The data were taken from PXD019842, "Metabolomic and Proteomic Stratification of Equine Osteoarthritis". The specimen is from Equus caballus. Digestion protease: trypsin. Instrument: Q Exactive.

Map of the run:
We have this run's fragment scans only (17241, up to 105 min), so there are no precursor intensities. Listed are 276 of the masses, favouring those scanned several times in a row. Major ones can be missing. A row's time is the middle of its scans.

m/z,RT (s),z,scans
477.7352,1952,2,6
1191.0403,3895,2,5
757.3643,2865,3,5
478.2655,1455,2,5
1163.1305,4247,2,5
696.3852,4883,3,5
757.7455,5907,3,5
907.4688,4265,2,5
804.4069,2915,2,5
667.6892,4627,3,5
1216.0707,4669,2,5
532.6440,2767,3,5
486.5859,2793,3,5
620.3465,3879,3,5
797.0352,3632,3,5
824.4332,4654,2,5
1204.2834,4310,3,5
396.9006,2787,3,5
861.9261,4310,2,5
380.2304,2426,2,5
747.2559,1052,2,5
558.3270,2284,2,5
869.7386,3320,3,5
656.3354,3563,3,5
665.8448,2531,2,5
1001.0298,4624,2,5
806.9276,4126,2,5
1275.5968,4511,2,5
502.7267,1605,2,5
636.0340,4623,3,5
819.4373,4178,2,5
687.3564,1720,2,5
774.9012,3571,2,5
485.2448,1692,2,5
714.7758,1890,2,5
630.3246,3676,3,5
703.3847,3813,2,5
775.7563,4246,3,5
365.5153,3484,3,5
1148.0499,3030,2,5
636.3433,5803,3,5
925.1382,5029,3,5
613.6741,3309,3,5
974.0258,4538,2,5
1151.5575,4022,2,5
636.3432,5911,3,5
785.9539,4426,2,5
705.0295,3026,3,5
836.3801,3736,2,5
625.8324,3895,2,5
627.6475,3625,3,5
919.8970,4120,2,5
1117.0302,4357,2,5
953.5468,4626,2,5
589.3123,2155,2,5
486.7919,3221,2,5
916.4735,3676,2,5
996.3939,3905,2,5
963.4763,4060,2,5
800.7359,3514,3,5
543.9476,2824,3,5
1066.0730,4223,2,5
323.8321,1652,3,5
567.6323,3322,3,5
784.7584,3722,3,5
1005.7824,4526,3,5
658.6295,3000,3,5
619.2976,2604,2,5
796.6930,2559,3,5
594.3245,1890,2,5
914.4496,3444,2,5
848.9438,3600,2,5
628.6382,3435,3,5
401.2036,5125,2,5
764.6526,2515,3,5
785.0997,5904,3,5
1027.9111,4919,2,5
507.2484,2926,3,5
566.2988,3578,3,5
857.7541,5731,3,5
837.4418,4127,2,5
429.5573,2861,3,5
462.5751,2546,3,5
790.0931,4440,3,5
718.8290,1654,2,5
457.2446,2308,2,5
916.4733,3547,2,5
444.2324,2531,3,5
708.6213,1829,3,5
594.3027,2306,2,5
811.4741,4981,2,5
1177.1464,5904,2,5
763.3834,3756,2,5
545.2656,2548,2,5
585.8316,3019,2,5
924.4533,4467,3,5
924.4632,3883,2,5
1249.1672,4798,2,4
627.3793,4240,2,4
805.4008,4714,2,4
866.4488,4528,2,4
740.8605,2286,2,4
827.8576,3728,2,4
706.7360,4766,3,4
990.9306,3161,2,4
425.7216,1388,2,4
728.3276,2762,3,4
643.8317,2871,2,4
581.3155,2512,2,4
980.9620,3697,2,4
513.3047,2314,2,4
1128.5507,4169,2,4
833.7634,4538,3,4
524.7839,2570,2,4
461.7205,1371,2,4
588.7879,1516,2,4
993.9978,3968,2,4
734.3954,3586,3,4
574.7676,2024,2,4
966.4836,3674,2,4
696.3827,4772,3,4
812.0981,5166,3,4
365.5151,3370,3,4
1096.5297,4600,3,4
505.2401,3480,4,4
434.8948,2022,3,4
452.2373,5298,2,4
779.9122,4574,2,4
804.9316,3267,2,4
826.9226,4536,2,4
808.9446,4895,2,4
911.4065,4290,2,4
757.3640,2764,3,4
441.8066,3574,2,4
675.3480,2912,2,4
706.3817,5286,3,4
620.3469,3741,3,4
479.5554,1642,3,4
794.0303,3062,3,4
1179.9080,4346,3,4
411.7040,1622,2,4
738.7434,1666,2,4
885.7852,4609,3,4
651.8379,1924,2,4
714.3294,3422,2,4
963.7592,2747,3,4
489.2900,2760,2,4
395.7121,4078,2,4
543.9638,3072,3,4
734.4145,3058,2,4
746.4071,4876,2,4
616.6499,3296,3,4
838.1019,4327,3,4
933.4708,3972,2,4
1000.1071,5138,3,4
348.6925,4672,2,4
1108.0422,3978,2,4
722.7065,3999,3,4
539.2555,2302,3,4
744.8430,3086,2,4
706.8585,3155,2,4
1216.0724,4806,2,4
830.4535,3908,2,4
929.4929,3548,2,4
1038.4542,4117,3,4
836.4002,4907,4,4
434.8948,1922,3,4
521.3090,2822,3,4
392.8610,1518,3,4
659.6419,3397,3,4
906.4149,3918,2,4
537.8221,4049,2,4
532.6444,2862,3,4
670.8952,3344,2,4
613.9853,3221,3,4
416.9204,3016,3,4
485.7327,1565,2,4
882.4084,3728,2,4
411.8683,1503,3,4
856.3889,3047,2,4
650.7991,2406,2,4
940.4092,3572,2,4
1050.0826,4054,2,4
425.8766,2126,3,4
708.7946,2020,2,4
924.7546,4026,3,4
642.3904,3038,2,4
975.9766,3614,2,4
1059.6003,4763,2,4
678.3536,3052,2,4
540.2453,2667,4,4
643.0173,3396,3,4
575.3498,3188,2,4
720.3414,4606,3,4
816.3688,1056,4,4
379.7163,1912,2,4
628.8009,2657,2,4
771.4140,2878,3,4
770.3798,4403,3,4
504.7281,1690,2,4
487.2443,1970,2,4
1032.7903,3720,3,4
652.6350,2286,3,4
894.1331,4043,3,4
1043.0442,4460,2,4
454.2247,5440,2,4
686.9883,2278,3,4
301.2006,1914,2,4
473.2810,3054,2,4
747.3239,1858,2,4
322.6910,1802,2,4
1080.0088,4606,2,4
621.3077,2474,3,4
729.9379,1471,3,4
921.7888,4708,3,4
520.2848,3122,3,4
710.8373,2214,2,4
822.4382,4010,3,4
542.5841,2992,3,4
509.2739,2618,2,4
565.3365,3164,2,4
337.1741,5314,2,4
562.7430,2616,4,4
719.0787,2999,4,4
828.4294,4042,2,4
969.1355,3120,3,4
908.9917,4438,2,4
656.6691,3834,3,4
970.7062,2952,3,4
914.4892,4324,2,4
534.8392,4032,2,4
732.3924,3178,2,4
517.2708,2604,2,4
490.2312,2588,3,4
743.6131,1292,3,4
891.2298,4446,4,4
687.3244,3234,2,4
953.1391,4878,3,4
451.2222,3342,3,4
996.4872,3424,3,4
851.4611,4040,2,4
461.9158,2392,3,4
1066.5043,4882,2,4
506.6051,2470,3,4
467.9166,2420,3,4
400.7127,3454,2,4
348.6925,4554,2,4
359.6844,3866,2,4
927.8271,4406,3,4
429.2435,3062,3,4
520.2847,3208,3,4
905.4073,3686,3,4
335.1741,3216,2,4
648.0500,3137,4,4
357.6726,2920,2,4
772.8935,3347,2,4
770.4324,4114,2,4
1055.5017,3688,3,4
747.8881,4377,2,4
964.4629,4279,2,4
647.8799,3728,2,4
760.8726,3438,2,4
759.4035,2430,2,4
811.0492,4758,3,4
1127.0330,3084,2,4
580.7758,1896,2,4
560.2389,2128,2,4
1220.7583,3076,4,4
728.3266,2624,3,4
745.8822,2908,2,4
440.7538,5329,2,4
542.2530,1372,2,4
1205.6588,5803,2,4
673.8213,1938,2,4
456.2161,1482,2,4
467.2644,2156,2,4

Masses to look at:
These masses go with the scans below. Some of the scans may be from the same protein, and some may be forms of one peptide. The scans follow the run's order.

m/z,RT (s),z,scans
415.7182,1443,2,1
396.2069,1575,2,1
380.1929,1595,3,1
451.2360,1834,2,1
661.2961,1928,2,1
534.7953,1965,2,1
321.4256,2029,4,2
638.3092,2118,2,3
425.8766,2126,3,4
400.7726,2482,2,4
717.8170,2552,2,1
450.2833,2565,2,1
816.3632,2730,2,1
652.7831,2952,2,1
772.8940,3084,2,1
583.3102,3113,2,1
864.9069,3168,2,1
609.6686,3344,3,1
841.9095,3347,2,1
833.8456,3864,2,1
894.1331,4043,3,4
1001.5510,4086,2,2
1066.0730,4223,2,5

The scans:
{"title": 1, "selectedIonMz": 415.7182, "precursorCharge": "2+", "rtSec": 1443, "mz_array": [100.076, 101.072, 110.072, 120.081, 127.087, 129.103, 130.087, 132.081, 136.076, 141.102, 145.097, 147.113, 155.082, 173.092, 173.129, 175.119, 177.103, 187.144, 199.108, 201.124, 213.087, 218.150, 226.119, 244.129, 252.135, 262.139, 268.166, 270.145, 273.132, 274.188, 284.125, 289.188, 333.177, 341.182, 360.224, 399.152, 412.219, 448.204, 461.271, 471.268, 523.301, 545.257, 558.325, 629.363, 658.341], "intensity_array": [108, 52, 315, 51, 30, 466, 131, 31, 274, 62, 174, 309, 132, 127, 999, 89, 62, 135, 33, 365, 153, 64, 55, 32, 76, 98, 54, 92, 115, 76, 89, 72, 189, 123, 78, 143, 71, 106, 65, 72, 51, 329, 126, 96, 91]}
Peak identities: {"147.113": "y_1", "262.139": "y_2", "333.177": "y_3", "448.204": "y_4", "545.257": "y_5", "273.132": "y_5²⁺", "658.341": "y_6", "173.092": "b_2", "129.103": "y_1-H2O", "130.087": "y_1-NH3", "244.129": "y_2-H2O", "155.082": "b_2-H2O", "268.166": "b_3-H2O", "145.097": "a_2", "284.125": "internal PDA", "399.152": "internal PDAD"}
Candidate sequences: {"ATLPDADK": "99%"}
Protein: F-actin cross-linking protein (ACTN1, A0A5F5PNM3)
Likely co-fragmented peptide: SLAPTAAAK, 2+, precursor 415.24. Ions: b_2 201.124, y_2 218.150, y_3 289.188, y_4 360.224, y_5 461.271, y_6 558.325, y_7 629.363

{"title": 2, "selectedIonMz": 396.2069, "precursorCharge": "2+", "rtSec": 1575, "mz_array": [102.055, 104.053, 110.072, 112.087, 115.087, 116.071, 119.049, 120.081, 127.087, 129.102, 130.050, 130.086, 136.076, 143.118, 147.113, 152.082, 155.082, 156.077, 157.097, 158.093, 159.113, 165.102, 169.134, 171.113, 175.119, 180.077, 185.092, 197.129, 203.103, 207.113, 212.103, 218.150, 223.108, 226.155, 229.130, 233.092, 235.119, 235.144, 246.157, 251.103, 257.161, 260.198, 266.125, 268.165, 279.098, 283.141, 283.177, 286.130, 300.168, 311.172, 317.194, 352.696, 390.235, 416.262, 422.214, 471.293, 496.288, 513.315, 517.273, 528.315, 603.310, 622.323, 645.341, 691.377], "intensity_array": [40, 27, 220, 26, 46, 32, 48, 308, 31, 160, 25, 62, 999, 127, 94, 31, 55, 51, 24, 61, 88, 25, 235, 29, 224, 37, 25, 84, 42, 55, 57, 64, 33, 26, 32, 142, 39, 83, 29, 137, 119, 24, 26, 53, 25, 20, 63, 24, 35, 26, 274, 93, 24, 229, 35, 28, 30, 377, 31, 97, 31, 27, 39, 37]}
Peak identities: {"175.119": "y_1", "246.157": "y_2", "317.194": "y_3", "416.262": "y_4", "513.315": "y_5", "257.161": "y_5²⁺", "279.098": "b_2", "158.093": "y_1-NH3", "229.130": "y_2-NH3", "300.168": "y_3-NH3", "496.288": "y_5-NH3", "251.103": "a_2", "143.118": "internal VA-CO", "169.134": "internal PV-CO", "171.113": "internal VA", "197.129": "internal PV", "268.165": "internal PVA", "112.087": "immonium R-NH3", "136.076": "immonium Y"}
Candidate sequences: {"YDPVAAR": "99%"}
Protein: Microtubule-associated protein RP/EB family member 1 (MAPRE1, A0A3Q2KTH0)

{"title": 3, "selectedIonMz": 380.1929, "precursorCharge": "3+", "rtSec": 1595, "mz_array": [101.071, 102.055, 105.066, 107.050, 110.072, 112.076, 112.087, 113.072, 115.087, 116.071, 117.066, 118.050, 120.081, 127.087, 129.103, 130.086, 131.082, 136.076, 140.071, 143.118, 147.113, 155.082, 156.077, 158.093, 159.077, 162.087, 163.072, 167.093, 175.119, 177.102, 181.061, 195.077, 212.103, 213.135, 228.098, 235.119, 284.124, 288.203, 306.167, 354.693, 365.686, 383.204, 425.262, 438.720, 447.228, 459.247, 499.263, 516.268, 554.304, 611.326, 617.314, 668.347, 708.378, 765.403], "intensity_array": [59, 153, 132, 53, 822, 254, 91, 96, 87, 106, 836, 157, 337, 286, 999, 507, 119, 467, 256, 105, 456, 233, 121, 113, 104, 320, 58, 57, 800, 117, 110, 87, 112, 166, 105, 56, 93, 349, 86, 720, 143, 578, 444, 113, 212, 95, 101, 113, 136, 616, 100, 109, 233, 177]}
Peak identities: no assignments
Candidate sequences: no confident match

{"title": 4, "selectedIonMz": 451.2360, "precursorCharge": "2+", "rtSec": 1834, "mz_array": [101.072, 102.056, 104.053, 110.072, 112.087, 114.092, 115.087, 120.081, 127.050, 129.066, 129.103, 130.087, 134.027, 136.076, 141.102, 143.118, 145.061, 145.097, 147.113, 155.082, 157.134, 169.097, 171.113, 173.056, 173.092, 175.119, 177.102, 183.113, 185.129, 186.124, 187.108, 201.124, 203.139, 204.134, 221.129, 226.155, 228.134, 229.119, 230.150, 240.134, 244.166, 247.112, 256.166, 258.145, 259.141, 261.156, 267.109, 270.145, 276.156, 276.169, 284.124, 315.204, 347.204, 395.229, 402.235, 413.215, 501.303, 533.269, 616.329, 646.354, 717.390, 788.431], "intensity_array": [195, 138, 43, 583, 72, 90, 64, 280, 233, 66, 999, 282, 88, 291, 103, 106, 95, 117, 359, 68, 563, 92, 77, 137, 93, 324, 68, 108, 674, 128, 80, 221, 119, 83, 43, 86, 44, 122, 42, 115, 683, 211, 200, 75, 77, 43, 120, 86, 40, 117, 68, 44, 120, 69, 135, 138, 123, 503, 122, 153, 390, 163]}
Peak identities: {"147.113": "y_1", "244.166": "y_2", "315.204": "y_3", "402.235": "y_4", "501.303": "y_5", "616.329": "y_6", "173.056": "b_2", "129.103": "y_1-H2O", "130.087": "y_1-NH3", "226.155": "y_2-H2O", "145.061": "a_2", "258.145": "a_3"}
Candidate sequences: {"GDLDVSAPK": "99%"}
Protein: AHNAK nucleoprotein (AHNAK, A0A3Q2HJF2)

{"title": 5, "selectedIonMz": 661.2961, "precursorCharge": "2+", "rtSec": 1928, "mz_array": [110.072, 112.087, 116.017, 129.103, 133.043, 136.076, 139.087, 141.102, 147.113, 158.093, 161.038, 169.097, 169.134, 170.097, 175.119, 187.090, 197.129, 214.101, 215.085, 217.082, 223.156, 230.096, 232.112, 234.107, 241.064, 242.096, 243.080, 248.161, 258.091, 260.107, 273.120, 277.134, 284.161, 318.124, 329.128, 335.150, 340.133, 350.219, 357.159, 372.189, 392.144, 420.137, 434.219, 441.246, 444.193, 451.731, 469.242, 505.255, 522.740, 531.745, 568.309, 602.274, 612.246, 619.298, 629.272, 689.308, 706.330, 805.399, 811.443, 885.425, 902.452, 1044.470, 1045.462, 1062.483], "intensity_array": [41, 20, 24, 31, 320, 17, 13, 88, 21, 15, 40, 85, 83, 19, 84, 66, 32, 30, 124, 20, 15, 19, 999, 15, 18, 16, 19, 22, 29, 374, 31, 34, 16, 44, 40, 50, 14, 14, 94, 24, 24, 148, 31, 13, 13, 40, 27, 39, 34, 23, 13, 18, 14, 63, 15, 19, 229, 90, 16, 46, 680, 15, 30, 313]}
Peak identities: {"175.119": "y_1", "335.150": "y_2", "434.219": "y_3", "505.255": "y_4", "619.298": "y_5", "706.330": "y_6", "805.399": "y_7", "902.452": "y_8", "451.731": "y_8²⁺", "1062.483": "y_9", "531.745": "y_9²⁺", "260.107": "b_2", "420.137": "b_3", "158.093": "y_1-NH3", "318.124": "y_2-NH3", "602.274": "y_5-NH3", "689.308": "y_6-NH3", "885.425": "y_8-NH3", "1044.470": "y_9-H2O", "1045.462": "y_9-NH3", "522.740": "y_9-H2O²⁺", "242.096": "b_2-H2O", "133.043": "a_1", "232.112": "a_2", "392.144": "a_3", "169.134": "internal PV-CO", "197.129": "internal PV", "230.096": "internal C[Carbamidomethyl]P-CO", "258.091": "internal C[Carbamidomethyl]P", "273.120": "internal SNA", "284.161": "internal PVS", "357.159": "internal VC[Carbamidomethyl]P", "372.189": "internal VSNA", "444.193": "internal C[Carbamidomethyl]PVS", "469.242": "internal PVSNA", "568.309": "internal PVSNAV", "112.087": "immonium R-NH3"}
Candidate sequences: {"C[Carbamidomethyl]VC[Carbamidomethyl]PVSNAVC[Carbamidomethyl]R": "99%"}
Protein: EGF-containing fibulin-like extracellular matrix protein 1 (EFEMP1, F6PVG3)

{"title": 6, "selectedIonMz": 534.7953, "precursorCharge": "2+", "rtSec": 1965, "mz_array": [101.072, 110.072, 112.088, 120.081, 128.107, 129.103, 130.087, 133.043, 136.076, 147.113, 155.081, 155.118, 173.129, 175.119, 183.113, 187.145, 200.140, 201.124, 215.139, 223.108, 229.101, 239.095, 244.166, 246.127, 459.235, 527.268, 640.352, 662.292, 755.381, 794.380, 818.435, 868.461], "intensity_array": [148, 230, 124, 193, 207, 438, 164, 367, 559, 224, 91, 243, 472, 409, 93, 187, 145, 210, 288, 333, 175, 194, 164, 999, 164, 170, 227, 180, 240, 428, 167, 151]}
Peak identities: {"175.119": "y_1", "527.268": "y_4", "640.352": "y_5", "755.381": "y_6", "868.461": "y_7", "201.124": "b_2", "183.113": "b_2-H2O", "173.129": "a_2", "101.072": "immonium Q", "110.072": "immonium H", "112.088": "immonium R-NH3"}
Candidate sequences: {"VTLDLSQHR": "99%"}
Protein: Sulfhydryl oxidase (QSOX1, A0A9L0S1K0)

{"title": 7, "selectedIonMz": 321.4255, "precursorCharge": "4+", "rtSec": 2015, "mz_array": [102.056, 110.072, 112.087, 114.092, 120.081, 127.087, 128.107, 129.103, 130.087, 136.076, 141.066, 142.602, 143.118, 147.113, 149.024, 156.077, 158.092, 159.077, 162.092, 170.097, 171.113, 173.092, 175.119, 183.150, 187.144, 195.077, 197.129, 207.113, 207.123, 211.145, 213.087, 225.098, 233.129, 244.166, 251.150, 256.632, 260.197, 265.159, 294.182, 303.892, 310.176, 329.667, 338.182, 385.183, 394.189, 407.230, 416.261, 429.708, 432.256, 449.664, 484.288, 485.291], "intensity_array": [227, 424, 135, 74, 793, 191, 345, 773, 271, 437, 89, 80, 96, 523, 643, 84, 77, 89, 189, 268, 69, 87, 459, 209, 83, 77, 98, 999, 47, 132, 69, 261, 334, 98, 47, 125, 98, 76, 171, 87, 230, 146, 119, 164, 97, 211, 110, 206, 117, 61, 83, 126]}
Peak identities: {"147.113": "y_1", "260.197": "y_2", "294.182": "y_6²⁺", "171.113": "b_2", "129.103": "y_1-H2O", "130.087": "y_1-NH3", "143.118": "a_2", "102.056": "immonium E"}
Candidate sequences: {"LGNQEPGGQAALK": "90%"}
Protein: Serpin family F member 2 (SERPINF2, A0A9L0TER8)

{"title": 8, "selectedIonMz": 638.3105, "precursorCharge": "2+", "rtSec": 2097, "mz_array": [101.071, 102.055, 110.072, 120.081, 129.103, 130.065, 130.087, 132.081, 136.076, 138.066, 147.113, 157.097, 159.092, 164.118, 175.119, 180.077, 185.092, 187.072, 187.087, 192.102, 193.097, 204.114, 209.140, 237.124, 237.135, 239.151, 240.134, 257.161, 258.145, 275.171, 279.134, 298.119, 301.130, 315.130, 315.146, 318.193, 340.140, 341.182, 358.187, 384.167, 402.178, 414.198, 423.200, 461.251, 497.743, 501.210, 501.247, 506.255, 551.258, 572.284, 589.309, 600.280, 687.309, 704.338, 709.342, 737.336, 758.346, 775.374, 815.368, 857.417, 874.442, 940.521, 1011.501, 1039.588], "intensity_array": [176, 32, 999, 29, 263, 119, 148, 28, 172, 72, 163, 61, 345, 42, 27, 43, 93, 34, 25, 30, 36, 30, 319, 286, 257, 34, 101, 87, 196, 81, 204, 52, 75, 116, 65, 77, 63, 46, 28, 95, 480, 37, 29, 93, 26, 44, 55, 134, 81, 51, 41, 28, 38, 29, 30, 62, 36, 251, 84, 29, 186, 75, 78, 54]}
Peak identities: {"147.113": "y_1", "275.171": "y_2", "461.251": "y_3", "589.309": "y_4", "775.374": "y_6", "874.442": "y_7", "1011.501": "y_8", "506.255": "y_8²⁺", "402.178": "b_3", "501.247": "b_4", "687.309": "b_6", "815.368": "b_7", "129.103": "y_1-H2O", "130.087": "y_1-NH3", "257.161": "y_2-H2O", "258.145": "y_2-NH3", "572.284": "y_4-NH3", "758.346": "y_6-NH3", "857.417": "y_7-NH3", "497.743": "y_8-NH3²⁺", "384.167": "b_3-H2O", "237.124": "a_2", "157.097": "internal VG", "187.072": "internal GE", "209.140": "internal HV-CO", "237.135": "internal HV", "301.130": "internal YH", "315.130": "internal GEQ", "315.146": "internal QW", "414.198": "internal VGEQ", "423.200": "internal HVGE", "501.210": "internal GEQW", "101.071": "immonium Q", "102.055": "immonium E", "110.072": "immonium H", "136.076": "immonium Y", "159.092": "immonium W"}
Candidate sequences: {"TYHVGEQWQK": "99%"}
Protein: Fibronectin (FN1, Q28377)

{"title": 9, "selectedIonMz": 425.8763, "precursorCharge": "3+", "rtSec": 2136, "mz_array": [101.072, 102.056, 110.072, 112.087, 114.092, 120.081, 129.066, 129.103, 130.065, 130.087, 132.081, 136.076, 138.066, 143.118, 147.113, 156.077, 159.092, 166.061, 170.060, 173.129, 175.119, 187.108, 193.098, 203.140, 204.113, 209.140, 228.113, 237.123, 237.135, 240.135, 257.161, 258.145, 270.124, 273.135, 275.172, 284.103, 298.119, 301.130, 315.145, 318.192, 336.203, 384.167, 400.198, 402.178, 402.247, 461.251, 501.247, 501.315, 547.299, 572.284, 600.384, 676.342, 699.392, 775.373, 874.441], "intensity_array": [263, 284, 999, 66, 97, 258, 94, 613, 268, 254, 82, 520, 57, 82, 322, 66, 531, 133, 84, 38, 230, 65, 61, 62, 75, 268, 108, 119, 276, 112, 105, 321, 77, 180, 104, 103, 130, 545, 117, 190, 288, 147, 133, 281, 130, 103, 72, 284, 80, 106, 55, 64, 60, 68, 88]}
The same neutral mass as scan 8, at another charge. Recurring here: scan 8's b_3, b_4, y_1, y_2, y_3, y_6 and y_7.
Peak identities: {"147.113": "y_1", "275.172": "y_2", "461.251": "y_3", "775.373": "y_6", "874.441": "y_7", "402.178": "b_3", "501.247": "b_4", "129.103": "y_1-H2O", "130.087": "y_1-NH3", "257.161": "y_2-H2O", "258.145": "y_2-NH3", "572.284": "y_4-NH3", "384.167": "b_3-H2O", "237.123": "a_2", "400.198": "internal YHV", "101.072": "immonium Q", "102.056": "immonium E", "110.072": "immonium H", "136.076": "immonium Y", "159.092": "immonium W"}
Candidate sequences: {"TYHVGEQWQK": "99%"}
Protein: Fibronectin (FN1, Q28377)

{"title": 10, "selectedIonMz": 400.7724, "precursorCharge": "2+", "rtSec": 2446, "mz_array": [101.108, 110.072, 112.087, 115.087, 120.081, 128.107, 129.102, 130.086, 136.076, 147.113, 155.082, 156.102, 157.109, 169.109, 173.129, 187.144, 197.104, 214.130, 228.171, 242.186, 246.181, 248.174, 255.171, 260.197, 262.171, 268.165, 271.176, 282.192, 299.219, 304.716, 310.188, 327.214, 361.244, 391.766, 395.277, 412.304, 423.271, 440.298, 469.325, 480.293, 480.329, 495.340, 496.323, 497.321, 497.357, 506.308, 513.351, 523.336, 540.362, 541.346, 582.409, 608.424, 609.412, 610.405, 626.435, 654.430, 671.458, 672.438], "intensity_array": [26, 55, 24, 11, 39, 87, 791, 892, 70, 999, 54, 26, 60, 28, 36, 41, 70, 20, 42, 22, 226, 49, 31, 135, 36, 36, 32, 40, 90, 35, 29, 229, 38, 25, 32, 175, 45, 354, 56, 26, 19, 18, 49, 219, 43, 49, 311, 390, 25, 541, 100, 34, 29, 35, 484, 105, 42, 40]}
Peak identities: {"147.113": "y_1", "260.197": "y_2", "361.244": "y_3", "214.130": "b_2", "327.214": "b_3", "440.298": "b_4", "541.346": "b_5", "271.176": "b_5²⁺", "654.430": "b_6", "129.102": "y_1-H2O", "130.086": "y_1-NH3", "242.186": "y_2-H2O", "197.104": "b_2-NH3", "310.188": "b_3-NH3", "423.271": "b_4-NH3", "523.336": "b_5-H2O", "262.171": "b_5-H2O²⁺", "299.219": "a_3", "412.304": "a_4", "513.351": "a_5", "626.435": "a_6", "391.766": "precursor-H2O²⁺", "101.108": "immonium K", "112.087": "immonium R-NH3"}
Candidate sequences: {"RGILTLK": "98%"}
Protein: Actin, cytoplasmic 1 (ACTB, P60708)

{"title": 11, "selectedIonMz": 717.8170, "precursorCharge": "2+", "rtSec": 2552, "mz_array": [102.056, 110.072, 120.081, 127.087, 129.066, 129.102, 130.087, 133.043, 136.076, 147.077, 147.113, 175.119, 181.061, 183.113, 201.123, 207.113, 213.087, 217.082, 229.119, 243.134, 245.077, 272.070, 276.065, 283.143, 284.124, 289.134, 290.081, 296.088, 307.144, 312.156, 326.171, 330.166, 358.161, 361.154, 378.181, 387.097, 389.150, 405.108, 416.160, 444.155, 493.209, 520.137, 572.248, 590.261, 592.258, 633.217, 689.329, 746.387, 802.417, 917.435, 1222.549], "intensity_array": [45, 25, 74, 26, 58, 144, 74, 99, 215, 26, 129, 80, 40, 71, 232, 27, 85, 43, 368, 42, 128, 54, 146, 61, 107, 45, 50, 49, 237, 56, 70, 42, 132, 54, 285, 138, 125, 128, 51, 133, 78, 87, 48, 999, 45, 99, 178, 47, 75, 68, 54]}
Peak identities: {"147.113": "y_1", "307.144": "y_2", "378.181": "y_3", "493.209": "y_4", "590.261": "y_5", "689.329": "y_6", "802.417": "y_7", "917.435": "y_8", "229.119": "b_2", "358.161": "b_3", "633.217": "b_5", "129.102": "y_1-H2O", "130.087": "y_1-NH3", "289.134": "y_2-H2O", "361.154": "y_3-NH3", "572.248": "y_5-H2O", "201.123": "a_2", "330.166": "a_3", "213.087": "internal PD", "217.082": "internal DE-CO", "245.077": "internal DE", "272.070": "internal EC[Carbamidomethyl]-H2O", "276.065": "internal C[Carbamidomethyl]D", "284.124": "internal PDA", "290.081": "internal EC[Carbamidomethyl]", "312.156": "internal VPD", "387.097": "internal DEC[Carbamidomethyl]-H2O", "389.150": "internal C[Carbamidomethyl]DI", "405.108": "internal DEC[Carbamidomethyl]", "444.155": "internal PDAC[Carbamidomethyl]", "520.137": "internal DEC[Carbamidomethyl]D", "102.056": "immonium E", "133.043": "immonium C(cam)"}
Candidate sequences: {"IDEC[Carbamidomethyl]DIVPDAC[Carbamidomethyl]K": "99%"}
Protein: EGF-containing fibulin-like extracellular matrix protein 1 (EFEMP1, F6PVG3)

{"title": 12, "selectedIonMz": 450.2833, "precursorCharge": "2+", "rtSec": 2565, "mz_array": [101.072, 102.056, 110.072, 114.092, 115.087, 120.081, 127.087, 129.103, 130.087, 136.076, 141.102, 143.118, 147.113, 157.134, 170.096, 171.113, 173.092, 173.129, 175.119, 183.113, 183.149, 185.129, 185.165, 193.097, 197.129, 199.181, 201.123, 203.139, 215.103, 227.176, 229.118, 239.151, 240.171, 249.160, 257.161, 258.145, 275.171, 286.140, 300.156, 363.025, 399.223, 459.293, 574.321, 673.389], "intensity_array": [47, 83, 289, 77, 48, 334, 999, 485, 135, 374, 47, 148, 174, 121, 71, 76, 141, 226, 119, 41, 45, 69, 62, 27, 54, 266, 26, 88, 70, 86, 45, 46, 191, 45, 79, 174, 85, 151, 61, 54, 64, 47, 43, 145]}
Peak identities: {"147.113": "y_1", "275.171": "y_2", "459.293": "y_4", "574.321": "y_5", "673.389": "y_6", "227.176": "b_2", "129.103": "y_1-H2O", "130.087": "y_1-NH3", "257.161": "y_2-H2O", "258.145": "y_2-NH3", "199.181": "a_2", "101.072": "immonium Q"}
Candidate sequences: {"ILVDALQK": "95%"}
Protein: Renin receptor (ATP6AP2, A0A9L0TF38)

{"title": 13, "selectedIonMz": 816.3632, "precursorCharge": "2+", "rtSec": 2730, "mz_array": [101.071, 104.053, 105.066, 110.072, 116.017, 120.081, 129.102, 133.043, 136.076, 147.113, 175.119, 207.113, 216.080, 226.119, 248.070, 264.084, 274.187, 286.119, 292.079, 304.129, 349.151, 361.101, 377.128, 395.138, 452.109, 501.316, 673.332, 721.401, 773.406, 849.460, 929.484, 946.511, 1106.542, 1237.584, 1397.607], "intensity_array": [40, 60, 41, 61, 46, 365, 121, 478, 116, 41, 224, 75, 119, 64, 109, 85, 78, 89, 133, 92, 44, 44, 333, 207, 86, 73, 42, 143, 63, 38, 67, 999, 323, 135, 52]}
Peak identities: {"175.119": "y_1", "274.187": "y_2", "501.316": "y_4", "721.401": "y_6", "849.460": "y_7", "946.511": "y_8", "1106.542": "y_9", "1237.584": "y_10", "1397.607": "y_11", "395.138": "b_3", "929.484": "y_8-NH3", "377.128": "b_3-H2O", "207.113": "a_2", "226.119": "internal PQ", "248.070": "internal SC[Carbamidomethyl]", "264.084": "internal C[Carbamidomethyl]M-CO", "292.079": "internal C[Carbamidomethyl]M", "349.151": "internal QGY", "452.109": "internal C[Carbamidomethyl]MC[Carbamidomethyl]", "673.332": "internal PQGYQV", "101.071": "immonium Q", "104.053": "immonium M", "120.081": "immonium F", "133.043": "immonium C(cam)", "136.076": "immonium Y"}
Candidate sequences: {"FSC[Carbamidomethyl]MC[Carbamidomethyl]PQGYQVVR": "99%"}
Protein: EGF-containing fibulin-like extracellular matrix protein 1 (EFEMP1, F6PVG3)

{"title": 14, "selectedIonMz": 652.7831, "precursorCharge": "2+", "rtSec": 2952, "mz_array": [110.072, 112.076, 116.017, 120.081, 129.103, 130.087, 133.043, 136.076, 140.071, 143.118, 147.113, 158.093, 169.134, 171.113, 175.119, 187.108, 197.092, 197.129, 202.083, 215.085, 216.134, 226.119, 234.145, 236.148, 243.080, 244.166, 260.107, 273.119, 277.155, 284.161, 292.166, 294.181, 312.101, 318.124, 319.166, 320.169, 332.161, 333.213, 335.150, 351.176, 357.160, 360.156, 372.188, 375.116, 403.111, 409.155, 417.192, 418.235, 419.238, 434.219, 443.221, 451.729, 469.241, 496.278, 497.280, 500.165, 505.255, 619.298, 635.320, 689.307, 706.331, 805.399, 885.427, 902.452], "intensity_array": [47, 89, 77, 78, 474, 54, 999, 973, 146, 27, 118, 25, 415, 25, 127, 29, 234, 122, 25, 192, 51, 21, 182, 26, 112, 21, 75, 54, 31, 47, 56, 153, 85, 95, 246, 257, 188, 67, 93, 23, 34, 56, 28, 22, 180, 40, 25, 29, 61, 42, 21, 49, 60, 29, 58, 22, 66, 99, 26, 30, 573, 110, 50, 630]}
Relative to scan 5, the neutral mass is about 17.03 Da lighter. Recurring here: scan 5's y_2, y_3, y_4, y_5, y_6, y_7, y_8 and y_8²⁺. Moved by the same mass: scan 5's b_2 to 243.080, b_3 to 403.111.
Peak identities: {"175.119": "y_1", "335.150": "y_2", "434.219": "y_3", "505.255": "y_4", "619.298": "y_5", "706.331": "y_6", "805.399": "y_7", "902.452": "y_8", "451.729": "y_8²⁺", "243.080": "b_2", "403.111": "b_3", "500.165": "b_4", "158.093": "y_1-NH3", "318.124": "y_2-NH3", "417.192": "y_3-NH3", "689.307": "y_6-NH3", "885.427": "y_8-NH3", "443.221": "y_8-NH3²⁺", "116.017": "a_1", "215.085": "a_2", "375.116": "a_3", "273.119": "internal SNA", "284.161": "internal PVS", "357.160": "internal VC[Carbamidomethyl]P", "372.188": "internal VSNA", "469.241": "internal PVSNA", "133.043": "immonium C(cam)"}
Candidate sequences: {"C[Pyro-carbamidomethyl]VC[Carbamidomethyl]PVSNAVC[Carbamidomethyl]R": "75%"}
Protein: EGF-containing fibulin-like extracellular matrix protein 1 (EFEMP1, F6PVG3), if the peptide is right

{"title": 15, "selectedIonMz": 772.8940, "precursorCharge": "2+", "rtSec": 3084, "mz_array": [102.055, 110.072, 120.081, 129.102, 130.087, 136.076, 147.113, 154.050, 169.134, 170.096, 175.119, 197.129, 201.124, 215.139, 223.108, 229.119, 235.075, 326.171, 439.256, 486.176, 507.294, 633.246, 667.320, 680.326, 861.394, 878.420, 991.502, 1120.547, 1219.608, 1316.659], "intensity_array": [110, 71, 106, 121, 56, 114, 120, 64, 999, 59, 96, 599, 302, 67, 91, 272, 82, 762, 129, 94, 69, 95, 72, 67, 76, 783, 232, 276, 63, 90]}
Peak identities: {"147.113": "y_1", "507.294": "y_4", "667.320": "y_5", "878.420": "y_7", "991.502": "y_8", "1120.547": "y_9", "1219.608": "y_10", "1316.659": "y_11", "229.119": "b_2", "326.171": "b_3", "129.102": "y_1-H2O", "130.087": "y_1-NH3", "861.394": "y_7-NH3", "201.124": "a_2", "169.134": "internal PV-CO", "197.129": "internal PV", "439.256": "internal PVEL", "486.176": "internal PNC[Carbamidomethyl]N", "633.246": "internal PNC[Carbamidomethyl]NF", "102.055": "immonium E", "120.081": "immonium F"}
Candidate sequences: {"VEPVELPNC[Carbamidomethyl]NFVK": "99%"}
Protein: Paraoxonase (PON1, A0A9L0T0M3)

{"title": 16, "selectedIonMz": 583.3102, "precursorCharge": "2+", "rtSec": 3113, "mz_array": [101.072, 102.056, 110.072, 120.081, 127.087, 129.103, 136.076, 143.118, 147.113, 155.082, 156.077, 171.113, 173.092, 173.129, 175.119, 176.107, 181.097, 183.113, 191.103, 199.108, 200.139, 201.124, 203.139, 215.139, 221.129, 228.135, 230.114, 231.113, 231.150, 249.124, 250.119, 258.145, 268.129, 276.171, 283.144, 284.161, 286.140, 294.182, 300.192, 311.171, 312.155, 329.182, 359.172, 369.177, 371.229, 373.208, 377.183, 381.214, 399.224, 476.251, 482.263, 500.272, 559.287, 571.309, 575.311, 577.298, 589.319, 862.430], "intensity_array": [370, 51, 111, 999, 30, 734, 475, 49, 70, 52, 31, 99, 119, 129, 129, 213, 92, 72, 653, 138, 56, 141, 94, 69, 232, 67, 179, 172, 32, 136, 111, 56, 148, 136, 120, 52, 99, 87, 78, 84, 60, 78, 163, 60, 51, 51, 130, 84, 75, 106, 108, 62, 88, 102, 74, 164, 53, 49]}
Peak identities: {"191.103": "y_2", "589.319": "y_6", "249.124": "b_2", "377.183": "b_3", "476.251": "b_4", "577.298": "b_5", "862.430": "b_8", "173.092": "y_2-H2O", "373.208": "y_4-H2O", "571.309": "y_6-H2O", "231.113": "b_2-H2O", "359.172": "b_3-H2O", "559.287": "b_5-H2O", "221.129": "a_2", "268.129": "internal PTS-H2O", "286.140": "internal PTS", "311.171": "internal TQV-H2O", "329.182": "internal TQV", "399.224": "internal VTPT", "500.272": "internal PTSLT", "101.072": "immonium Q", "120.081": "immonium F"}
Candidate sequences: {"FTQVTPTSLTA": "99%"}
Protein: Fibronectin (FN1, Q28377)

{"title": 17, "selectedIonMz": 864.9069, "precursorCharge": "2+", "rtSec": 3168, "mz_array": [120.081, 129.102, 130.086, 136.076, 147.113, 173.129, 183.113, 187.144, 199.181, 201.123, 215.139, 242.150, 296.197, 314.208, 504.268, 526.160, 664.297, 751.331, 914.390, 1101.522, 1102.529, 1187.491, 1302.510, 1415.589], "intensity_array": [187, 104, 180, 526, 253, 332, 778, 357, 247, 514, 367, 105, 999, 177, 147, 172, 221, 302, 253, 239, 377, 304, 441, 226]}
Peak identities: {"147.113": "y_1", "504.268": "y_4", "664.297": "y_5", "751.331": "y_6", "914.390": "y_7", "1187.491": "y_10", "1302.510": "y_11", "1415.589": "y_12", "201.123": "b_2", "314.208": "b_3", "129.102": "y_1-H2O", "130.086": "y_1-NH3", "183.113": "b_2-H2O", "296.197": "b_3-H2O", "173.129": "a_2", "187.144": "internal TL-CO", "215.139": "internal TL", "526.160": "internal YSC[Carbamidomethyl]D", "136.076": "immonium Y"}
Candidate sequences: {"VTLLDGSEYSC[Carbamidomethyl]DLEK": "99%"}
Protein: Protein 4.1 (EPB41L2, A0A3Q2LMX0)

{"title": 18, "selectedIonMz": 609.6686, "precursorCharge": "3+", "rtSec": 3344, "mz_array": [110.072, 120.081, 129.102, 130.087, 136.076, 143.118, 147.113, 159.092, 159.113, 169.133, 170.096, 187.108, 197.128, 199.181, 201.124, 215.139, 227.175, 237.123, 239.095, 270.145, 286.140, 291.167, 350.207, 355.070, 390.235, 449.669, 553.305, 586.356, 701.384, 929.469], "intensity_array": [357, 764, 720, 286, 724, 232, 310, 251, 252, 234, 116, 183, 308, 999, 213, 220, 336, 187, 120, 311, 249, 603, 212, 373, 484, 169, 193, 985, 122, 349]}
Peak identities: {"147.113": "y_1", "291.167": "y_3", "390.235": "y_4", "586.356": "y_6", "701.384": "y_7", "929.469": "y_9", "227.175": "b_2", "129.102": "y_1-H2O", "130.087": "y_1-NH3", "187.108": "y_4-NH3²⁺", "199.181": "a_2", "169.133": "internal PV-CO", "197.128": "internal PV", "215.139": "internal IT", "286.140": "internal VAD"}
Candidate sequences: {"LITSVADVVNNDPVVGSK": "90%"}
Protein: Alpha-1,4 glucan phosphorylase (PYGL, A0A9L0TSV9)

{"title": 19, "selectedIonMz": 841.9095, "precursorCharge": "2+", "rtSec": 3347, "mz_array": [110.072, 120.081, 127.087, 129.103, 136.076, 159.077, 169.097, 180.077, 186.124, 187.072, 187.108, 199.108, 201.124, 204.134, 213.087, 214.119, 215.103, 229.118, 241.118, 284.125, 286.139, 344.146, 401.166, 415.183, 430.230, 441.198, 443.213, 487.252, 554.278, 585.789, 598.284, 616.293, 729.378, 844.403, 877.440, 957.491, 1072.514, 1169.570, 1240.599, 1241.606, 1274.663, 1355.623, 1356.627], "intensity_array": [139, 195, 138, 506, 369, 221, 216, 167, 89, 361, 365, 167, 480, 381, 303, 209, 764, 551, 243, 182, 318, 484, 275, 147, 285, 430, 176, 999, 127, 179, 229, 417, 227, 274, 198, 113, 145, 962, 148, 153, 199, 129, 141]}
Peak identities: {"204.134": "y_2", "430.230": "y_4", "487.252": "y_5", "616.293": "y_6", "729.378": "y_7", "844.403": "y_8", "957.491": "y_9", "1072.514": "y_10", "1169.570": "y_11", "1240.599": "y_12", "1355.623": "y_13", "215.103": "b_2", "443.213": "b_4", "129.103": "y_1-H2O", "186.124": "y_2-H2O", "598.284": "y_6-H2O", "187.108": "a_2", "159.077": "internal DA-CO", "169.097": "internal AP", "187.072": "internal DA", "201.124": "internal DI-CO", "213.087": "internal PD", "229.118": "internal DI", "284.125": "internal DAP", "344.146": "internal DID", "415.183": "internal DIDA", "441.198": "internal PDLD", "554.278": "internal PDLDI", "1241.606": "y_12+i", "1356.627": "y_13+i"}
Candidate sequences: {"VDIDAPDLDIEGPEGK": "99%"}
Protein: AHNAK nucleoprotein (AHNAK, A0A3Q2HJF2)

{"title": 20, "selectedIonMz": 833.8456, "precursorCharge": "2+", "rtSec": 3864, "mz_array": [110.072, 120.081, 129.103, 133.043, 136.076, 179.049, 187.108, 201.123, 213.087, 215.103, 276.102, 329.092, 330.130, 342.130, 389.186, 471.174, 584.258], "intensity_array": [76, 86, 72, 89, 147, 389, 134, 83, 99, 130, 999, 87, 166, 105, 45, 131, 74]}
Peak identities: {"179.049": "y_1", "276.102": "y_2", "389.186": "y_3", "215.103": "b_2", "330.130": "b_3", "187.108": "a_2", "213.087": "internal PD", "342.130": "internal PDE", "471.174": "internal PDEE", "584.258": "internal PDEEL", "133.043": "immonium C(cam)", "136.076": "immonium Y"}
Candidate sequences: {"DVDIDSYPDEELPC[Carbamidomethyl]": "90%"}
Protein: Thrombospondin-4 (THBS4, F7E0P3)

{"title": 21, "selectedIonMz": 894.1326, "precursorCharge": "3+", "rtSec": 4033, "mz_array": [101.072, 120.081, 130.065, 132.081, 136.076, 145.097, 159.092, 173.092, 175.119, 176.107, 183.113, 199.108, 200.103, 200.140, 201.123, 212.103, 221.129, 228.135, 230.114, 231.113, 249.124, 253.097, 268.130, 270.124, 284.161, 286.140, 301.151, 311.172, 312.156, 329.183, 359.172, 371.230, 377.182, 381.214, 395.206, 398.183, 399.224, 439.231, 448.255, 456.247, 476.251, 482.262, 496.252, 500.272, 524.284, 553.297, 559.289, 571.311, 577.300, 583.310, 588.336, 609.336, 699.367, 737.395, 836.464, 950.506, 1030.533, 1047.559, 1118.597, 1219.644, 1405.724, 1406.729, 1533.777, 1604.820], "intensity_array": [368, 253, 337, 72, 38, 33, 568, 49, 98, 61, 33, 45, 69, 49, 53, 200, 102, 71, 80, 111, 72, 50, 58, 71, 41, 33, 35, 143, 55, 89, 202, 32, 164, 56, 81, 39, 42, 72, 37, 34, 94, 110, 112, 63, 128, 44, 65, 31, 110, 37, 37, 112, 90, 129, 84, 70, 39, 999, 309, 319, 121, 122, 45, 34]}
Compared with scan 16, this peptide measures about 1514.77 Da heavier. The peaks in common include scan 16's b_2, b_3, b_4 and b_5.
Peak identities: {"175.119": "y_1", "395.206": "y_3", "496.252": "y_4", "609.336": "y_5", "737.395": "y_6", "836.464": "y_7", "950.506": "y_8", "1047.559": "y_9", "524.284": "y_9²⁺", "1118.597": "y_10", "1219.644": "y_11", "1405.724": "y_12", "1533.777": "y_13", "1604.820": "y_14", "249.124": "b_2", "377.182": "b_3", "476.251": "b_4", "577.300": "b_5", "1030.533": "y_9-NH3", "231.113": "b_2-H2O", "359.172": "b_3-H2O", "559.289": "b_5-H2O", "221.129": "a_2", "448.255": "a_4", "145.097": "internal TA-CO", "173.092": "internal TA", "183.113": "internal VT-H2O", "199.108": "internal TP", "200.103": "internal AQ", "200.140": "internal QV-CO", "201.123": "internal VT", "212.103": "internal PN", "228.135": "internal QV", "230.114": "internal TQ", "268.130": "internal PTS-H2O", "286.140": "internal PTS", "301.151": "internal TAQ", "311.172": "internal PNV", "329.183": "internal TQV", "399.224": "internal VTPT", "439.231": "internal PNVQ", "500.272": "internal PTSLT", "571.311": "internal PTSLTA", "101.072": "immonium Q", "120.081": "immonium F", "136.076": "immonium Y", "159.092": "immonium W", "1406.729": "y_12+i"}
Candidate sequences: {"FTQVTPTSLTAQWTAPNVQLTGYR": "99%"}
Protein: Fibronectin (FN1, Q28377)

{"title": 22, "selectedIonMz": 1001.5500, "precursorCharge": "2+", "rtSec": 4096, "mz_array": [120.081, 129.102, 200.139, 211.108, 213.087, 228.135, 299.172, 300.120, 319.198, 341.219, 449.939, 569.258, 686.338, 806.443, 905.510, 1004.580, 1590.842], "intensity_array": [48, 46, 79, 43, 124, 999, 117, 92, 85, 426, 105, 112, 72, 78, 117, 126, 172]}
Peak identities: {"319.198": "y_3", "806.443": "y_8", "905.510": "y_9", "1004.580": "y_10", "1590.842": "y_16", "228.135": "b_2", "341.219": "b_3", "129.102": "y_1-H2O", "211.108": "b_2-NH3", "200.139": "a_2", "213.087": "internal PD", "299.172": "internal NLA", "300.120": "internal PDS"}
Candidate sequences: {"INLAPDSTSVVVSGLMVATK": "90%"}
Protein: Fibronectin (FN1, Q28377)

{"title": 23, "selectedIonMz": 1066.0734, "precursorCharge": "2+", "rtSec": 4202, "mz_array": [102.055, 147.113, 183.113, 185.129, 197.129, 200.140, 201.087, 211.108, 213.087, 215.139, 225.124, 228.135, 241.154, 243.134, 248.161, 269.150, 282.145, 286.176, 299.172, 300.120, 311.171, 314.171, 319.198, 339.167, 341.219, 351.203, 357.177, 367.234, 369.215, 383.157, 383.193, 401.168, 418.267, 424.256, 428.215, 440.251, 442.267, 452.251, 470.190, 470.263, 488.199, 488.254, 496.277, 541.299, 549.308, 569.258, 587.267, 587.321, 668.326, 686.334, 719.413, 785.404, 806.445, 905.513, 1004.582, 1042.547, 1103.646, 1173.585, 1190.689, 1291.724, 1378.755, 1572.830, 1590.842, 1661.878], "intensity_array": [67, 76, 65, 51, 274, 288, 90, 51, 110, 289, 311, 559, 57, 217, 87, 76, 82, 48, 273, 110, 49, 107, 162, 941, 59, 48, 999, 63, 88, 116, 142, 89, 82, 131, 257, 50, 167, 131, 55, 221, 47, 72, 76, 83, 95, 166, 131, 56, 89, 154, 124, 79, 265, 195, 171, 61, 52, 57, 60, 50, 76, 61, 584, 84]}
Relative to scan 22, the neutral mass is about 129.05 Da heavier. Recurring here: scan 22's y_3, y_8, y_9, y_10 and y_16. Moved by the same mass: scan 22's b_2 to 357.177 (b_3 here), b_3 to 470.263 (b_4 here).
Peak identities: {"147.113": "y_1", "248.161": "y_2", "319.198": "y_3", "418.267": "y_4", "549.308": "y_5", "719.413": "y_7", "806.445": "y_8", "905.513": "y_9", "1004.582": "y_10", "1103.646": "y_11", "1190.689": "y_12", "1291.724": "y_13", "1378.755": "y_14", "1590.842": "y_16", "1661.878": "y_17", "243.134": "b_2", "357.177": "b_3", "470.263": "b_4", "541.299": "b_5", "1572.830": "y_16-H2O", "225.124": "b_2-H2O", "339.167": "b_3-H2O", "452.251": "b_4-H2O", "102.055": "a_1", "215.139": "a_2", "442.267": "a_4", "185.129": "internal LA", "200.140": "internal IN-CO", "213.087": "internal PD", "228.135": "internal IN", "286.176": "internal SVV", "299.172": "internal NLA", "300.120": "internal PDS", "341.219": "internal INL", "401.168": "internal PDST", "488.199": "internal PDSTS", "587.267": "internal PDSTSV"}
Candidate sequences: {"EINLAPDSTSVVVSGLMVATK": "99%"}
Protein: Fibronectin (FN1, Q28377)

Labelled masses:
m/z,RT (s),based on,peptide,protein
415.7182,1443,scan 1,ATLPDADK,ACTN1
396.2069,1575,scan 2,YDPVAAR,MAPRE1
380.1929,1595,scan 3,no label,-
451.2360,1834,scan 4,GDLDVSAPK,AHNAK
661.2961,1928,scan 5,C[Carbamidomethyl]VC[Carbamidomethyl]PVSNAVC[Carbamidomethyl]R,EFEMP1
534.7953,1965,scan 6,VTLDLSQHR,QSOX1
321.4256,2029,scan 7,LGNQEPGGQAALK,SERPINF2
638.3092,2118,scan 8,TYHVGEQWQK,FN1
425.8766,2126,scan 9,TYHVGEQWQK,FN1
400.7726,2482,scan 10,RGILTLK,ACTB
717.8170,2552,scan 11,IDEC[Carbamidomethyl]DIVPDAC[Carbamidomethyl]K,EFEMP1
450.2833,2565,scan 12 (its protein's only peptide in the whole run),ILVDALQK,ATP6AP2 (rests on one peptide)
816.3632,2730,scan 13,FSC[Carbamidomethyl]MC[Carbamidomethyl]PQGYQVVR,EFEMP1
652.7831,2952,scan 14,C[Pyro-carbamidomethyl]VC[Carbamidomethyl]PVSNAVC[Carbamidomethyl]R (uncertain),"EFEMP1, if the peptide is right"
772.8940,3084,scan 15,VEPVELPNC[Carbamidomethyl]NFVK,PON1
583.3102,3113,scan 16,FTQVTPTSLTA,FN1
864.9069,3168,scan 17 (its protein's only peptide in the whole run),VTLLDGSEYSC[Carbamidomethyl]DLEK,EPB41L2 (rests on one peptide)
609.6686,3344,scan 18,LITSVADVVNNDPVVGSK,PYGL
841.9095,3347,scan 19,VDIDAPDLDIEGPEGK,AHNAK
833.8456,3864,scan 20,DVDIDSYPDEELPC[Carbamidomethyl],THBS4
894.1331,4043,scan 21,FTQVTPTSLTAQWTAPNVQLTGYR,FN1
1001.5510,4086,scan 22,INLAPDSTSVVVSGLMVATK,FN1
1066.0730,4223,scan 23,EINLAPDSTSVVVSGLMVATK,FN1

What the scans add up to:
- Scans 4 and 19: 2 peptides of AHNAK nucleoprotein (AHNAK, A0A3Q2HJF2). These scans cover residues 1083-1091 and 1748-1763 of its 5885 residues.
- Scans 5, 11 and 13: 3 peptides of EGF-containing fibulin-like extracellular matrix protein 1 (EFEMP1, F6PVG3). These scans cover residues 161-172, 437-449 and 498-508 of its 614 residues. Scan 14 may belong here too.
- Scans 8, 9, 16, 21, 22 and 23: 5 peptides of Fibronectin (FN1, Q28377). These scans cover residues 1821-1844, 1858-1878 and 2392-2401 of its 2477 residues.